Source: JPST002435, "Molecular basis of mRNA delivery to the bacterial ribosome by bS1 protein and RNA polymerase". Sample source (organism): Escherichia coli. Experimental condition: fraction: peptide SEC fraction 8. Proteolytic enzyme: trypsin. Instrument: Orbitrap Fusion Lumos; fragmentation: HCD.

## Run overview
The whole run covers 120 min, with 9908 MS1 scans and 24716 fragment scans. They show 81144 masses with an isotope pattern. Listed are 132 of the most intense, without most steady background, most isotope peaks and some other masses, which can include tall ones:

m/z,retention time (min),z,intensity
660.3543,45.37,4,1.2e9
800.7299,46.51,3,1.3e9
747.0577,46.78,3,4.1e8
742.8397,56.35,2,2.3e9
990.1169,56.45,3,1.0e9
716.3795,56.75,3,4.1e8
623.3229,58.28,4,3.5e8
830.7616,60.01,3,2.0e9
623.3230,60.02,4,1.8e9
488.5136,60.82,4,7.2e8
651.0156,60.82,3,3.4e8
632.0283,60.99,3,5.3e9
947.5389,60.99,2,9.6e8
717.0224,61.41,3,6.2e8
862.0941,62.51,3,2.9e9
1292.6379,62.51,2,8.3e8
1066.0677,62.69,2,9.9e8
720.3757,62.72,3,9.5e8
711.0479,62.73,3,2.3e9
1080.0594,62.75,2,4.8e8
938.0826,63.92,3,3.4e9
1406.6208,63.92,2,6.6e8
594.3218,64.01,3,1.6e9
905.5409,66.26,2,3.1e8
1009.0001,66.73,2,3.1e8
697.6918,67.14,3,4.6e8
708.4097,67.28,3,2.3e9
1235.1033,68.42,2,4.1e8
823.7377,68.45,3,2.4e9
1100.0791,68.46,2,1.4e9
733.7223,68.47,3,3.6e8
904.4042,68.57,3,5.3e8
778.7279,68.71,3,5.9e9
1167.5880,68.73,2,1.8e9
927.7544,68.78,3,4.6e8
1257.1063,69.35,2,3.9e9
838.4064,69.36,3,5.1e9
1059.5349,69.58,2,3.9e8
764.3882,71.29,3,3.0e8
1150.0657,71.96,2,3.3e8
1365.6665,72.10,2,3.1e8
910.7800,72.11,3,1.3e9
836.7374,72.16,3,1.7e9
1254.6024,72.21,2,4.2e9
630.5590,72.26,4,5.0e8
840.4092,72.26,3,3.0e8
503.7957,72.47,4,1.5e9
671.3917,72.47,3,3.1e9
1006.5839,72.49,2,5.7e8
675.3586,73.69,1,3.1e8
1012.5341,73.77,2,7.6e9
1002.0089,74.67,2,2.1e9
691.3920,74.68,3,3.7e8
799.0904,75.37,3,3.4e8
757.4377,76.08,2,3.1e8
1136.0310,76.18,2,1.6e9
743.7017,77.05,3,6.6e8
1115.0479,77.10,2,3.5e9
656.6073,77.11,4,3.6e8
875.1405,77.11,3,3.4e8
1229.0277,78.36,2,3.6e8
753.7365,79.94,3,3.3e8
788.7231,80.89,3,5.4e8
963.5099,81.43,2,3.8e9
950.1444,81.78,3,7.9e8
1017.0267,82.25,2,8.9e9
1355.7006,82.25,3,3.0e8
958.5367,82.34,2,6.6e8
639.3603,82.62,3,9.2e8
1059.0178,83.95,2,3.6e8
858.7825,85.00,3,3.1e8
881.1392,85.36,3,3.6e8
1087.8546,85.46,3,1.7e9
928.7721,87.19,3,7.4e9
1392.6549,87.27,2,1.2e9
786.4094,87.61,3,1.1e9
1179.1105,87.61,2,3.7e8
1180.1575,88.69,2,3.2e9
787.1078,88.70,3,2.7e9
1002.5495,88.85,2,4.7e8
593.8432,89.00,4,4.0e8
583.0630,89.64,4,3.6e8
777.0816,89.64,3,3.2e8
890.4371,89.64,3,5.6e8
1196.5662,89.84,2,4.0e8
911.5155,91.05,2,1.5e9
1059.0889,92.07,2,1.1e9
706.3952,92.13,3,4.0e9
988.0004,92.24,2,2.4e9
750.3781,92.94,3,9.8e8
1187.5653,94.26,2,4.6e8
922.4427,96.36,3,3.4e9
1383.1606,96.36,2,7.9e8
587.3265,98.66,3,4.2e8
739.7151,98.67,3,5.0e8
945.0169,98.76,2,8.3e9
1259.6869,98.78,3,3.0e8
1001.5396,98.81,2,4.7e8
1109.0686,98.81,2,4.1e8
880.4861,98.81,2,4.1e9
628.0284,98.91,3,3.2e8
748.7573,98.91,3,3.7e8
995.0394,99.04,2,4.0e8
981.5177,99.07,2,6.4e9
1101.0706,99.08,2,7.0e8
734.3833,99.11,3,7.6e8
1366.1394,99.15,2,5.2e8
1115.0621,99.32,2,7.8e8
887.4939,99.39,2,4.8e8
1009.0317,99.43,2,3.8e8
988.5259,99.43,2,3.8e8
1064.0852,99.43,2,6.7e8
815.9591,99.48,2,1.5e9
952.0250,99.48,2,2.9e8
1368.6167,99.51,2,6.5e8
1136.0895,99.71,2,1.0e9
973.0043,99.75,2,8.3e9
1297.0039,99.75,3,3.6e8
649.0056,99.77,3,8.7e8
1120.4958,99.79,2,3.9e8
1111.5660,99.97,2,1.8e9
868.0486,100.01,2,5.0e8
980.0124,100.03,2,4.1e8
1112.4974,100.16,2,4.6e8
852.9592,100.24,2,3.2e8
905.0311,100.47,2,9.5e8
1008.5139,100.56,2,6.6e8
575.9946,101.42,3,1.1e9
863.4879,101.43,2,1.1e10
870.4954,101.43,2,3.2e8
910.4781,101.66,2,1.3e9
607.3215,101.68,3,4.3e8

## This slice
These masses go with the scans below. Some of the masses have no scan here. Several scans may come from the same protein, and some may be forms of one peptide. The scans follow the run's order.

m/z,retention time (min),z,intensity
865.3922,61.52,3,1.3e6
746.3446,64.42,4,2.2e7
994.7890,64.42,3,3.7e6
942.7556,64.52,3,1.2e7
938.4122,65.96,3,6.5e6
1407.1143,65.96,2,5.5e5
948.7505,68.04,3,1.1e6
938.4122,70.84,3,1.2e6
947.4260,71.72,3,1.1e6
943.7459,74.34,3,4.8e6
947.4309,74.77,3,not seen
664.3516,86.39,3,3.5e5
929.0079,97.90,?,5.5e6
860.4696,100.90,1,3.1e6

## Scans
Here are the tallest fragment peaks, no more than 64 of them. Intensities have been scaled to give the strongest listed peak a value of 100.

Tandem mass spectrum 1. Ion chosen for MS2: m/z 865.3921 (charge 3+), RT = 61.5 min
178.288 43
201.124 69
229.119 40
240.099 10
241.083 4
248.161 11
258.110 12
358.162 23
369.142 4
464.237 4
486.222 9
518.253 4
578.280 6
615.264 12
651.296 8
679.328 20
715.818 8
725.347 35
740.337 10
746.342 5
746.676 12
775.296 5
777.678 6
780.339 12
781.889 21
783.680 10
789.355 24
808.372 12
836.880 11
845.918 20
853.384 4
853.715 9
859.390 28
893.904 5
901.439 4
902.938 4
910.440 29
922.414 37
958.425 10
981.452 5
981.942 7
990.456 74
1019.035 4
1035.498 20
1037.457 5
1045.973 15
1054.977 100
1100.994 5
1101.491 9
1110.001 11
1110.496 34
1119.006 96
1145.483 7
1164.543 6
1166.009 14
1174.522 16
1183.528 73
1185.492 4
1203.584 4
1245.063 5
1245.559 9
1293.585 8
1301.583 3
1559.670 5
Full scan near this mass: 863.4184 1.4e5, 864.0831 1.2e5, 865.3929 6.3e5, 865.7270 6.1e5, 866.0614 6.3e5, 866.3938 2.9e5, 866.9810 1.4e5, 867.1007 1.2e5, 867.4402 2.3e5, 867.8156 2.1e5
Fragment ions: a2 = 201.124 | b2 = 229.119 | int. EQ-H2O = 240.099 | y2 = 248.161 | int. EQ = 258.110 | b3 = 358.162 | y4 = 464.237 | b4 = 486.222 | y9^2+ = 518.253 | y5 = 578.280 | b5 = 615.264 | b10^2+ = 651.296 | y6 = 679.328 | b11^2+ = 715.818 | y12^2+ = 725.347 | y18^3+ = 746.342 | y18^3+ isotope = 746.676 | b6 = 775.296 | b12^2+ = 780.339 | y13^2+ = 781.889 | y19^3+ = 789.355 | y7 = 808.372 | b13^2+ = 836.880 | y14^2+ = 845.918 | parent-H2O^3+ = 859.390 | b14^2+ = 893.904 | y15-H2O^2+ = 901.439 | y15^2+ = 910.440 | y8 = 922.414 | b15^2+ = 958.425 | y16-H2O^2+ = 981.452 | y16-NH3^2+ = 981.942 | y16^2+ = 990.456 | y9 = 1035.498 | y17-H2O^2+ = 1045.973 | y17^2+ = 1054.977 | y18-H2O^2+ = 1110.001 | y18-NH3^2+ = 1110.496 | y18^2+ = 1119.006 | b9 = 1145.483 | y10 = 1164.543 | y19-H2O^2+ = 1174.522 | y19^2+ = 1183.528 | y11 = 1293.585 | b10 = 1301.583 | b12 = 1559.670
Rank 1: DLEQEC[Carbamidomethyl]EQLREELNETNSETK
Assignment confidence: 0.99

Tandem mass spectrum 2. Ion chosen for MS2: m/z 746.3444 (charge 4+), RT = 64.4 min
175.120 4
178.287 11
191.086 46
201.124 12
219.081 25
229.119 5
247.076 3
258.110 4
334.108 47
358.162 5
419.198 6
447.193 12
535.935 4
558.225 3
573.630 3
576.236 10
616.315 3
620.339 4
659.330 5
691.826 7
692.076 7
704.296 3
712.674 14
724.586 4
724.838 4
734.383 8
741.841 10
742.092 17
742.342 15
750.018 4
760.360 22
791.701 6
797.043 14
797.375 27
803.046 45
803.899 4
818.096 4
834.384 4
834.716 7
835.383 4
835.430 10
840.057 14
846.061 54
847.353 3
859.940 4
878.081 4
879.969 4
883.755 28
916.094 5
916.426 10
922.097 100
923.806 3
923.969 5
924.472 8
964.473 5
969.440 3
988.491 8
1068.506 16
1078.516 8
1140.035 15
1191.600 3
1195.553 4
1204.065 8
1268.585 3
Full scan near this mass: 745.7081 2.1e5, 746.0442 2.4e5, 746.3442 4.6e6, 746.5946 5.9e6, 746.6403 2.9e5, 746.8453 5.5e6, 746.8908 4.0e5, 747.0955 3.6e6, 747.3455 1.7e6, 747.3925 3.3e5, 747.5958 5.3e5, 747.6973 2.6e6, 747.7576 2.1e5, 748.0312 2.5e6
Fragment ions: y1 = 175.120 | a2 = 191.086 | int. DL-CO = 201.124 | b2 = 219.081 | int. DL = 229.119 | int. MD = 247.076 | int. EQ = 258.110 | b3 = 334.108 | int. DLE = 358.162 | a4 = 419.198 | b4 = 447.193 | y13^3+ = 535.935 | b5-H2O = 558.225 | y14^3+ = 573.630 | b5 = 576.236 | y15^3+ = 616.315 | y5 = 620.339 | y16^3+ = 659.330 | y22^4+ = 691.826 | y22^4+ isotope = 692.076 | b6 = 704.296 | y17^3+ = 712.674 | y23^4+ = 724.586 | y23^4+ isotope = 724.838 | y6 = 734.383 | parent-H2O^4+ = 741.841 | parent-NH3^4+ = 742.092 | parent-NH3^4+ isotope = 742.342 | y18^3+ = 760.360 | y19^3+ = 803.046 | y7 = 835.430 | y20^3+ = 846.061 | b7 = 847.353 | y14^2+ = 859.940 | y21^3+ = 883.755 | y22^3+ = 922.097 | y15^2+ = 923.969 | y15^2+ isotope = 924.472 | y8 = 964.473 | y16^2+ = 988.491 | y17^2+ = 1068.506 | y9 = 1078.516 | y18^2+ = 1140.035 | y10 = 1191.600 | y19-NH3^2+ = 1195.553 | y19^2+ = 1204.065 | y20^2+ = 1268.585
Rank 1: SMDLEQE[Methyl]C[Carbamidomethyl]EQLREELNETNSETKR
Assignment confidence: 0.90

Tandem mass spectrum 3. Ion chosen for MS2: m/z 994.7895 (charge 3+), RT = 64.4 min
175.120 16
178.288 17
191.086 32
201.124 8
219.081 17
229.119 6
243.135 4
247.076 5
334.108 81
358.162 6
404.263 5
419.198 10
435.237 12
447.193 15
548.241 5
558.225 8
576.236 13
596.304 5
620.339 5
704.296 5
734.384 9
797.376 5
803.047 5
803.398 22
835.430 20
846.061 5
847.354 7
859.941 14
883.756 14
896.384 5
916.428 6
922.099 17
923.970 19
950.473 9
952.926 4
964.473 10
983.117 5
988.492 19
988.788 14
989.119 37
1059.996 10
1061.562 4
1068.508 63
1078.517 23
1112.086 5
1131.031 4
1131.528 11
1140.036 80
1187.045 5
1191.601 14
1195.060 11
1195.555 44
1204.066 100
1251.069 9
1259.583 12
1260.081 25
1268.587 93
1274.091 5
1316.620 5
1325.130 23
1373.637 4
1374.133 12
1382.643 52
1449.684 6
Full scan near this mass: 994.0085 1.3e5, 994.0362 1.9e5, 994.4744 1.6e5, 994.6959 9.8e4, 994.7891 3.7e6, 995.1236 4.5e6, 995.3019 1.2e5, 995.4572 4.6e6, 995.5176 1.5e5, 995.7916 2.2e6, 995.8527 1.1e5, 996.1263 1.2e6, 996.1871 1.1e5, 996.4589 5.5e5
Same neutral mass as scan 2, in a different charge state and at about the same time. Shared peaks include that scan's y15^2+, y16^2+, y17^2+, y18^2+, y19^2+, y20^2+, y21^3+ and y22^3+.
Fragment ions: y1 = 175.120 | a2 = 191.086 | int. DL-CO = 201.124 | b2 = 219.081 | int. DL = 229.119 | int. LE = 243.135 | int. MD = 247.076 | b3 = 334.108 | int. DLE = 358.162 | y3 = 404.263 | a4 = 419.198 | b4 = 447.193 | a5 = 548.241 | b5-H2O = 558.225 | b5 = 576.236 | y10^2+ = 596.304 | y5 = 620.339 | b6 = 704.296 | y6 = 734.384 | y13^2+ = 803.398 | y7 = 835.430 | b7 = 847.354 | y14^2+ = 859.941 | y21^3+ = 883.756 | b14^2+ = 896.384 | y22^3+ = 922.099 | y15^2+ = 923.970 | b15^2+ = 952.926 | y8 = 964.473 | y16^2+ = 988.492 | parent-H2O^3+ = 988.788 | parent-NH3^3+ = 989.119 | y17-NH3^2+ = 1059.996 | y17^2+ = 1068.508 | y9 = 1078.517 | y18-H2O^2+ = 1131.031 | y18-NH3^2+ = 1131.528 | y18^2+ = 1140.036 | y10 = 1191.601 | y19-H2O^2+ = 1195.060 | y19-NH3^2+ = 1195.555 | y19^2+ = 1204.066 | y20-H2O^2+ = 1259.583 | y20-NH3^2+ = 1260.081 | y20^2+ = 1268.587 | y21-NH3^2+ = 1316.620 | y21^2+ = 1325.130 | y22-H2O^2+ = 1373.637 | y22-NH3^2+ = 1374.133 | y22^2+ = 1382.643 | y12 = 1449.684
Rank 1: SMDLEQE[Methyl]C[Carbamidomethyl]EQLREELNETNSETKR
Assignment confidence: 0.90

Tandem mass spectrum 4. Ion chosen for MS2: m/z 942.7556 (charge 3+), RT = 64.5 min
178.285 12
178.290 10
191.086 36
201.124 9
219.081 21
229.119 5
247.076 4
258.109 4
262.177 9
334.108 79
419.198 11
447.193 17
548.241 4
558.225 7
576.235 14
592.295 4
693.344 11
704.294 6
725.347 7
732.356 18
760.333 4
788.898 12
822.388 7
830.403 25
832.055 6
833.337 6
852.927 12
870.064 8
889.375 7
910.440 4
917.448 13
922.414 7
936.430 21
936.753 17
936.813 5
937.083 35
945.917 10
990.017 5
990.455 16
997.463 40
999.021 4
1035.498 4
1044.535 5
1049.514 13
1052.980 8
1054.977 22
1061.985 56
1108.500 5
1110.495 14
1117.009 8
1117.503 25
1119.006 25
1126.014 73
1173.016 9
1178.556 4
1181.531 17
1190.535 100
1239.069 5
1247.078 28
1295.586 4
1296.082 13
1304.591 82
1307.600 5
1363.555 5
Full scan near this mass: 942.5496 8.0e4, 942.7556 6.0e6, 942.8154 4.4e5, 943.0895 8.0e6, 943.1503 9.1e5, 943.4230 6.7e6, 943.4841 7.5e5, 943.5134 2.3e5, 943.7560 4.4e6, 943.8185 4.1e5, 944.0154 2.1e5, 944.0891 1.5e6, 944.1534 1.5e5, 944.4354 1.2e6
Compared with scan 3, this peptide measures about 156.10 Da lighter. Recurring here: that scan's b2, b3, b4, b5 and b6. Moved by the same mass, divided by the ion's charge: that scan's y18^2+ to 1061.985 (y17^2+ here), y19^2+ to 1126.014 (y18^2+ here), y20^2+ to 1190.535 (y19^2+ here), y21^2+ to 1247.078 (y20^2+ here), y22^2+ to 1304.591 (y21^2+ here).
Fragment ions: a2 = 191.086 | int. DL-CO = 201.124 | b2 = 219.081 | int. DL = 229.119 | int. MD = 247.076 | int. EQ = 258.109 | b3 = 334.108 | a4 = 419.198 | b4 = 447.193 | a5 = 548.241 | b5-H2O = 558.225 | b5 = 576.235 | y5 = 592.295 | y6 = 693.344 | b6 = 704.294 | y12^2+ = 732.356 | b12^2+ = 760.333 | y13^2+ = 788.898 | y7 = 822.388 | b7 = 833.337 | y14^2+ = 852.927 | y21^3+ = 870.064 | b14^2+ = 889.375 | y15^2+ = 917.448 | y8 = 936.430 | parent-H2O^3+ = 936.753 | parent-NH3^3+ = 937.083 | b15^2+ = 945.917 | y16^2+ = 997.463 | y9 = 1049.514 | y17-H2O^2+ = 1052.980 | y17^2+ = 1061.985 | y18-H2O^2+ = 1117.009 | y18-NH3^2+ = 1117.503 | y18^2+ = 1126.014 | y10 = 1178.556 | y19-H2O^2+ = 1181.531 | y19^2+ = 1190.535 | y20^2+ = 1247.078 | y21-H2O^2+ = 1295.586 | y21-NH3^2+ = 1296.082 | y21^2+ = 1304.591 | y11 = 1307.600 | b11 = 1363.555
Rank 1: SMDLEQEC[Carbamidomethyl]EQLREELNETNSE[Methyl]TK
Assignment confidence: 0.50
Runners-up: SMDLEQEC[Carbamidomethyl]EQLREELNETNSETK[Methyl] (confidence 0.15); something unlisted (confidence 0.35)
Localization is not certain.

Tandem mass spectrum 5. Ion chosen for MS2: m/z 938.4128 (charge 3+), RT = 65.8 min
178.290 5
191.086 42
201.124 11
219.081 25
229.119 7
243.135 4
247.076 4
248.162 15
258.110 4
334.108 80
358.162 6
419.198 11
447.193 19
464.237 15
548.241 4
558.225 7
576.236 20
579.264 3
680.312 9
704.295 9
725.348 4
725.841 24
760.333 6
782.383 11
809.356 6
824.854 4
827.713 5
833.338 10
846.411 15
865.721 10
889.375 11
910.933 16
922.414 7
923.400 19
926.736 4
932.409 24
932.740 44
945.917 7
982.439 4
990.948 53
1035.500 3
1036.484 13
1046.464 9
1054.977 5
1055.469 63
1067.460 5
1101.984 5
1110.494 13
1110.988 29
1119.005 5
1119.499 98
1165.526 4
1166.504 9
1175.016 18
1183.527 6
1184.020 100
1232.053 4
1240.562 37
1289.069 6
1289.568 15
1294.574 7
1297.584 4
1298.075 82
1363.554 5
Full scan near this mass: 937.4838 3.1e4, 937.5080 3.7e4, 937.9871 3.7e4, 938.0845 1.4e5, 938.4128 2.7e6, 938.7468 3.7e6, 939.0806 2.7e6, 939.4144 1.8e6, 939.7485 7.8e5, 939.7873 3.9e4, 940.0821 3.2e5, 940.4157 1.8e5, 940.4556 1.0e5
Relative to scan 3, the neutral mass is about 169.13 Da lighter. Recurring here: scan 3's b2, b3, b4, b5 and b6. Moved by the same mass, divided by the ion's charge: that scan's y18^2+ to 1055.469 (y17^2+ here), y19^2+ to 1119.499 (y18^2+ here), y20^2+ to 1184.020 (y19^2+ here), y21^2+ to 1240.562 (y20^2+ here), y22^2+ to 1298.075 (y21^2+ here).
Fragment ions: a2 = 191.086 | int. DL-CO = 201.124 | b2 = 219.081 | int. DL = 229.119 | int. LE = 243.135 | int. MD = 247.076 | y2 = 248.162 | int. EQ = 258.110 | b3 = 334.108 | int. DLE = 358.162 | a4 = 419.198 | b4 = 447.193 | y4 = 464.237 | a5 = 548.241 | b5-H2O = 558.225 | b5 = 576.236 | y5 = 579.264 | y6 = 680.312 | b6 = 704.295 | y12^2+ = 725.841 | b12^2+ = 760.333 | y13^2+ = 782.383 | y7 = 809.356 | b13^2+ = 824.854 | b7 = 833.338 | y14^2+ = 846.411 | y21^3+ = 865.721 | b14^2+ = 889.375 | y15^2+ = 910.933 | y8 = 923.400 | parent-H2O^3+ = 932.409 | parent-NH3^3+ = 932.740 | b15^2+ = 945.917 | y16-NH3^2+ = 982.439 | y16^2+ = 990.948 | y9 = 1036.484 | y17-H2O^2+ = 1046.464 | y17^2+ = 1055.469 | b17^2+ = 1067.460 | y18-H2O^2+ = 1110.494 | y18-NH3^2+ = 1110.988 | y18^2+ = 1119.499 | y10 = 1165.526 | b19-H2O^2+ = 1166.504 | y19-H2O^2+ = 1175.016 | y19^2+ = 1184.020 | y20-NH3^2+ = 1232.053 | y20^2+ = 1240.562 | y21-H2O^2+ = 1289.069 | y21-NH3^2+ = 1289.568 | y11 = 1294.574 | y21^2+ = 1298.075 | b11 = 1363.554
Rank 1: SMDLEQEC[Carbamidomethyl]EQLREELNETN[Deamidated]SETK
Assignment confidence: 0.99

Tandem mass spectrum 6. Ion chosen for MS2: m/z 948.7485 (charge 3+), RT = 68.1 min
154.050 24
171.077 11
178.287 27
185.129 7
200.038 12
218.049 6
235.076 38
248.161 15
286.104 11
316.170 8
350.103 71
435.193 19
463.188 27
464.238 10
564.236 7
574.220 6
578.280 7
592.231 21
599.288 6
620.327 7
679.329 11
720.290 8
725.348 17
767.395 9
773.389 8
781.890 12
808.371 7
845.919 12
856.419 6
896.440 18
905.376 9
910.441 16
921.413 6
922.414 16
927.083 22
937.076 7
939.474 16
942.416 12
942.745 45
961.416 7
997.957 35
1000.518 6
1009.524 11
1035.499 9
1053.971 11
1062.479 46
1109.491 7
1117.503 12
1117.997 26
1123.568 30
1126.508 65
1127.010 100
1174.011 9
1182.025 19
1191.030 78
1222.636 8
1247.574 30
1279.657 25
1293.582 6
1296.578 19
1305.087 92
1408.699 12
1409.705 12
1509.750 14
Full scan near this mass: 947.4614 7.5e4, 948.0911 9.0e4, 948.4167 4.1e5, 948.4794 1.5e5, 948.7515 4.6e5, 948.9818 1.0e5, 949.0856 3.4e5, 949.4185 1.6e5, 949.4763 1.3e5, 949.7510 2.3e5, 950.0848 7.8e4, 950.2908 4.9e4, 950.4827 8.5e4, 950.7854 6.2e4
Fragment ions: y2 = 248.161 | y4 = 464.238 | y5 = 578.280 | y6 = 679.329 | y12^2+ = 725.348 | y13^2+ = 781.890 | y7 = 808.371 | y14^2+ = 845.919 | b14^2+ = 905.376 | y15^2+ = 910.441 | y8 = 922.414 | parent-H2O^3+ = 942.745 | y9 = 1035.499 | y11 = 1293.582
Rank 1: SM[Dioxidation]DLEQEC[Carbamidomethyl]EQLREELNETNSETK
Assignment confidence: 0.35
Runners-up: something unlisted (confidence 0.65)

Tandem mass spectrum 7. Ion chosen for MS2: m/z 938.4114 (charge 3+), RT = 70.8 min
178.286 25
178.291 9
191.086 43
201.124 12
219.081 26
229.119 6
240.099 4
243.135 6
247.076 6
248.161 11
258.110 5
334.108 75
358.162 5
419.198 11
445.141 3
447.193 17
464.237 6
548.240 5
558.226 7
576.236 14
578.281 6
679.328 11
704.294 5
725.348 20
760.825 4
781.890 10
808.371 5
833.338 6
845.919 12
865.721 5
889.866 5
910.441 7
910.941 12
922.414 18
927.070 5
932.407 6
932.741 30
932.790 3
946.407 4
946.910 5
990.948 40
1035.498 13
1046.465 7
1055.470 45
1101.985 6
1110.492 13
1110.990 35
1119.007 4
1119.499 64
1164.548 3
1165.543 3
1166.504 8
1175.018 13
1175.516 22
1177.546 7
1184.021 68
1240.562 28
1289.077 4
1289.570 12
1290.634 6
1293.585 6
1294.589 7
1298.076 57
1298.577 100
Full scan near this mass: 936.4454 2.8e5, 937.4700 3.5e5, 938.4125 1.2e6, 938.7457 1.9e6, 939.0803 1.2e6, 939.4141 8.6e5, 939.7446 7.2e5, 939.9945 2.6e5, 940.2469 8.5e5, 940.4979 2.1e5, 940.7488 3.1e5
Same precursor as scan 5, but 5 min later. A modification may sit on another residue here, which would move the fragments between the two sites. Shared peaks include scan 5's y15^2+, y16^2+, y17^2+, y18^2+, y19^2+, y20^2+, y21^2+ and y21^3+.
Fragment ions: a2 = 191.086 | int. DL-CO = 201.124 | b2 = 219.081 | int. DL = 229.119 | int. EQ-H2O = 240.099 | int. LE = 243.135 | int. MD = 247.076 | y2 = 248.161 | int. EQ = 258.110 | b3 = 334.108 | int. DLE = 358.162 | a4 = 419.198 | b4 = 447.193 | y4 = 464.237 | a5 = 548.240 | b5-H2O = 558.226 | b5 = 576.236 | y5 = 578.281 | y6 = 679.328 | b6 = 704.294 | y12^2+ = 725.348 | b12^2+ = 760.825 | y13^2+ = 781.890 | y7 = 808.371 | b7 = 833.338 | y21^3+ = 865.721 | b14^2+ = 889.866 | y15^2+ = 910.941 | y8 = 922.414 | parent-H2O^3+ = 932.407 | parent-NH3^3+ = 932.741 | b15^2+ = 946.407 | b15^2+ isotope = 946.910 | y16^2+ = 990.948 | y9 = 1035.498 | y17-H2O^2+ = 1046.465 | y17^2+ = 1055.470 | y18-H2O^2+ = 1110.492 | y18-NH3^2+ = 1110.990 | y18^2+ = 1119.499 | y10 = 1164.548 | y10 isotope = 1165.543 | b19-H2O^2+ = 1166.504 | y19-H2O^2+ = 1175.018 | y19-H2O^2+ isotope = 1175.516 | y19^2+ = 1184.021 | y20^2+ = 1240.562 | y21-H2O^2+ = 1289.077 | y21-NH3^2+ = 1289.570 | y11 = 1293.585 | y11 isotope = 1294.589 | y21^2+ = 1298.076 | y21^2+ isotope = 1298.577
Rank 1: SMDLEQEC[Carbamidomethyl]EQ[Deamidated]LREELNETNSETK
Assignment confidence: 0.85
Runners-up: something unlisted (confidence 0.15)

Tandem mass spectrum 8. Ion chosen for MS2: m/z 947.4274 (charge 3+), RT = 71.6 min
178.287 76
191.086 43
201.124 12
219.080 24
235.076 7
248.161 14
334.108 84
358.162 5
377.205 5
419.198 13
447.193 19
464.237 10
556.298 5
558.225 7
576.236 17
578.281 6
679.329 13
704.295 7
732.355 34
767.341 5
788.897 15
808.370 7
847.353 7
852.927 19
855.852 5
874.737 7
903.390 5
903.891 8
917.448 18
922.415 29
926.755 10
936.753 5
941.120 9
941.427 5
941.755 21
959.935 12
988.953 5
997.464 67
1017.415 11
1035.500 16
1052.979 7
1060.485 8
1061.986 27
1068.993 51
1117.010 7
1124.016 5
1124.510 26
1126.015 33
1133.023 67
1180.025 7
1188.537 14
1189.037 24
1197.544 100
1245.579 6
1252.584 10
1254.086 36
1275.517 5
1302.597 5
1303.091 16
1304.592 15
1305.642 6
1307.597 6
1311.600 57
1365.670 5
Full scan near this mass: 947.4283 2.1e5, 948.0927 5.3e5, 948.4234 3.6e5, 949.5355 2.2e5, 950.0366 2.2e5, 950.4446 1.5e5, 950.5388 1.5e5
Fragment ions: a2 = 191.086 | b2 = 219.080 | y2 = 248.161 | b3 = 334.108 | int. DLE = 358.162 | y3 = 377.205 | a4 = 419.198 | b4 = 447.193 | y4 = 464.237 | b5-H2O = 558.225 | b5 = 576.236 | y5 = 578.281 | y6 = 679.329 | b6 = 704.295 | y12^2+ = 732.355 | b12^2+ = 767.341 | y13^2+ = 788.897 | y7 = 808.370 | b7 = 847.353 | y14^2+ = 852.927 | y21^3+ = 874.737 | b14^2+ = 903.390 | b14^2+ isotope = 903.891 | y15^2+ = 917.448 | y8 = 922.415 | parent-H2O^3+ = 941.427 | parent-NH3^3+ = 941.755 | b15^2+ = 959.935 | y16-NH3^2+ = 988.953 | y16^2+ = 997.464 | y9 = 1035.500 | y17-NH3^2+ = 1060.485 | y17^2+ = 1068.993 | y18-H2O^2+ = 1124.016 | y18-NH3^2+ = 1124.510 | y18^2+ = 1133.023 | b19-H2O^2+ = 1180.025 | y19-H2O^2+ = 1188.537 | y19-H2O^2+ isotope = 1189.037 | y19^2+ = 1197.544 | y20-NH3^2+ = 1245.579 | y20^2+ = 1254.086 | y21-H2O^2+ = 1302.597 | y21-NH3^2+ = 1303.091 | y11 = 1307.597 | y21^2+ = 1311.600
Rank 1: SMDLEQE[Methyl]C[Carbamidomethyl]EQLRE[Methyl]ELNETNSETK
Assignment confidence: 0.45
Runners-up: SMDLEQE[Methyl]C[Carbamidomethyl]EQLREE[Methyl]LNETNSETK (confidence 0.45); something unlisted (confidence 0.10)
Localization is not certain.

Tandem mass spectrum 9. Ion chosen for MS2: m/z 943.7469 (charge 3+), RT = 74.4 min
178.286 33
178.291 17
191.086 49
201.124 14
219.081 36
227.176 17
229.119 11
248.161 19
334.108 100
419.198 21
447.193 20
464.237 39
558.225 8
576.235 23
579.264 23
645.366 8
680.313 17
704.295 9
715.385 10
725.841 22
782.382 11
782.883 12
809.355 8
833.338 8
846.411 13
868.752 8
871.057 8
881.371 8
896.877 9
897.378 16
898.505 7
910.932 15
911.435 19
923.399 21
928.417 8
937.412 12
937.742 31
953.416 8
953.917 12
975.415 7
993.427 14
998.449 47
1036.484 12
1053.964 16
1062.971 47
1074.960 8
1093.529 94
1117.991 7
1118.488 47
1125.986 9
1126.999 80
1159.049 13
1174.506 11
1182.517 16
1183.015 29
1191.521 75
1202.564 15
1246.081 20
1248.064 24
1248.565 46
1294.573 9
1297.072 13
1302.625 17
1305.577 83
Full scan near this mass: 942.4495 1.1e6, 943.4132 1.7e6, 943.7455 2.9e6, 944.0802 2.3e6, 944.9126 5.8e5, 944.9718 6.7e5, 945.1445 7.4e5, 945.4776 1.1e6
Compared with scan 5, the neutral mass is about 16.00 Da heavier. The peaks in common include scan 5's y7, y8, y9, y11, y12^2+, y13^2+, y14^2+ and y15^2+. Moved by the same mass, divided by the ion's charge: scan 5's b14^2+ to 897.378, b15^2+ to 953.917.
Fragment ions: y2 = 248.161 | y4 = 464.237 | y5 = 579.264 | y6 = 680.313 | y12^2+ = 725.841 | y13^2+ = 782.382 | y13^2+ isotope = 782.883 | y7 = 809.355 | y14^2+ = 846.411 | b14^2+ = 897.378 | y15^2+ = 910.932 | y15^2+ isotope = 911.435 | y8 = 923.399 | parent-H2O^3+ = 937.742 | b15^2+ = 953.917 | y9 = 1036.484 | b18^2+ = 1125.986 | y11 = 1294.573
Rank 1: SM[Oxidation]DLEQEC[Carbamidomethyl]EQLREELNETN[Deamidated]SETK
Assignment confidence: 0.99

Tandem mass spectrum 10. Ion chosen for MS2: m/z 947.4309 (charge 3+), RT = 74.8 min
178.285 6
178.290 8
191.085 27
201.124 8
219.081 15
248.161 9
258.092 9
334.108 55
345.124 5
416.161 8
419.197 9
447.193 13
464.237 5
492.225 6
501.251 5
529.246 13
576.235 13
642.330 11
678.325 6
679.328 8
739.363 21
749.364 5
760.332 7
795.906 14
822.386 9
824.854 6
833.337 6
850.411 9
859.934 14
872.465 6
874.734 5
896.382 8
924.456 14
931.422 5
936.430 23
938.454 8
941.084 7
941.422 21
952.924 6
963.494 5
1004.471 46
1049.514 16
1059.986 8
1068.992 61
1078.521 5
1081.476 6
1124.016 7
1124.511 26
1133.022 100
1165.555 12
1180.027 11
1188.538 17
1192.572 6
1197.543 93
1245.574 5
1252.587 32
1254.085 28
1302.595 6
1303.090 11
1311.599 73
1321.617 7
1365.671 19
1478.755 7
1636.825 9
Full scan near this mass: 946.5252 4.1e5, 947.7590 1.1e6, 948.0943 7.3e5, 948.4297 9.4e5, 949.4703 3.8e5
Compared with scan 3, the neutral mass is about 142.08 Da lighter. Recurring here: that scan's b2, b3, b4, b5, b14^2+ and b15^2+. Shifted by that mass, divided by the ion's charge: that scan's y8 to 822.386 (y7 here), y9 to 936.430 (y8 here), y10 to 1049.514 (y9 here), y18^2+ to 1068.992 (y17^2+ here), y19^2+ to 1133.022 (y18^2+ here).
Fragment ions: a2 = 191.085 | b2 = 219.081 | y2 = 248.161 | b3 = 334.108 | a4 = 419.197 | b4 = 447.193 | y4 = 464.237 | b5 = 576.235 | y6 = 679.328 | y12^2+ = 739.363 | b12^2+ = 760.332 | y13^2+ = 795.906 | y7 = 822.386 | b13^2+ = 824.854 | b7 = 833.337 | y14^2+ = 859.934 | y21^3+ = 874.734 | b14^2+ = 896.382 | y15^2+ = 924.456 | y8 = 936.430 | parent-H2O^3+ = 941.422 | b15^2+ = 952.924 | y16^2+ = 1004.471 | y9 = 1049.514 | y17-H2O^2+ = 1059.986 | y17^2+ = 1068.992 | b17^2+ = 1081.476 | y18-H2O^2+ = 1124.016 | y18-NH3^2+ = 1124.511 | y18^2+ = 1133.022 | b19-H2O^2+ = 1180.027 | y19-H2O^2+ = 1188.538 | y10 = 1192.572 | y19^2+ = 1197.543 | y20-NH3^2+ = 1245.574 | y20^2+ = 1254.085 | y21-H2O^2+ = 1302.595 | y21-NH3^2+ = 1303.090 | y21^2+ = 1311.599 | y11 = 1321.617
Rank 1: SMDLEQEC[Carbamidomethyl]EQLREE[Methyl]LNE[Methyl]TNSETK
Assignment confidence: 0.85
Runners-up: something unlisted (confidence 0.15)

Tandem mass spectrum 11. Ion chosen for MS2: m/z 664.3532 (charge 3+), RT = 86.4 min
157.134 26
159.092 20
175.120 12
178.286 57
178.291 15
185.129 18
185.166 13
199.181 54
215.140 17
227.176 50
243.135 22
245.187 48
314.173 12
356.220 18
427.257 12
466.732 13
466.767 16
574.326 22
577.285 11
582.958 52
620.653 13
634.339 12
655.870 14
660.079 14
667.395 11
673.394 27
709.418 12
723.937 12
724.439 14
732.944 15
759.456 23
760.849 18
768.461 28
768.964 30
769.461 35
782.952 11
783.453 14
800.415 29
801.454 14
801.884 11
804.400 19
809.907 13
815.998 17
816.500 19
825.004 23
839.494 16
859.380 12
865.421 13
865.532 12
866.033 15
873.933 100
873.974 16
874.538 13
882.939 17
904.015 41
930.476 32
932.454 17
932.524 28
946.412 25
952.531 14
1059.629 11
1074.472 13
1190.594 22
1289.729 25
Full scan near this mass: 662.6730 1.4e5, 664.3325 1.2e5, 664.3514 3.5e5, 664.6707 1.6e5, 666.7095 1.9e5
Fragment ions: immonium W = 159.092 | a2 = 199.181 | b2 = 227.176 | y2 = 245.187 | int. LEA = 314.173 | b3 = 356.220 | b4 = 427.257 | b5 = 574.326 | b12-NH3^2+ = 634.339 | b6 = 673.394 | b14^2+ = 800.415 | b7 = 801.454 | y6 = 804.400 | y14-NH3^2+ = 809.907 | b15-NH3^2+ = 865.421 | b15^2+ = 873.933 | y15^2+ = 882.939 | b16^2+ = 930.476 | y10 = 1190.594
Rank 1: LLEAFVQSGNKPEWM[Oxidation]IL
Assignment confidence: 0.98

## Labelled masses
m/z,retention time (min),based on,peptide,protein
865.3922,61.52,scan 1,DLEQEC[Carbamidomethyl]EQLREELNETNSETK,rpoC
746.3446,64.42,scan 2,SMDLEQE[Methyl]C[Carbamidomethyl]EQLREELNETNSETKR,rpoC
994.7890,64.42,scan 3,SMDLEQE[Methyl]C[Carbamidomethyl]EQLREELNETNSETKR,rpoC
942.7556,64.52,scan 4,SMDLEQEC[Carbamidomethyl]EQLREELNETNSE[Methyl]TK (uncertain),"rpoC, if the peptide is right"
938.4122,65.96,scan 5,SMDLEQEC[Carbamidomethyl]EQLREELNETN[Deamidated]SETK,rpoC
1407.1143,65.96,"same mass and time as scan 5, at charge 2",SMDLEQEC[Carbamidomethyl]EQLREELNETN[Deamidated]SETK,rpoC
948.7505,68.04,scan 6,SM[Dioxidation]DLEQEC[Carbamidomethyl]EQLREELNETNSETK (only a guess),"rpoC, if the peptide is right"
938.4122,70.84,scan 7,SMDLEQEC[Carbamidomethyl]EQ[Deamidated]LREELNETNSETK,rpoC
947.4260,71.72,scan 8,SMDLEQE[Methyl]C[Carbamidomethyl]EQLRE[Methyl]ELNETNSETK (site uncertain),rpoC
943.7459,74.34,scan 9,SM[Oxidation]DLEQEC[Carbamidomethyl]EQLREELNETN[Deamidated]SETK,rpoC
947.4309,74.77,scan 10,SMDLEQEC[Carbamidomethyl]EQLREE[Methyl]LNE[Methyl]TNSETK,rpoC
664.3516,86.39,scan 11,LLEAFVQSGNKPEWM[Oxidation]IL,rpoC
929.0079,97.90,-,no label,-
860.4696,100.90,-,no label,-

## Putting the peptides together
- Scans 1, 2, 3, 5, 7, 8, 9, 10 and 11: 4 peptides of DNA-directed RNA polymerase subunit beta' (rpoC, P0A8T8). These scans cover residues 191-214 and 223-239 of its 1407 residues. Scans 4 and 6 may belong here too.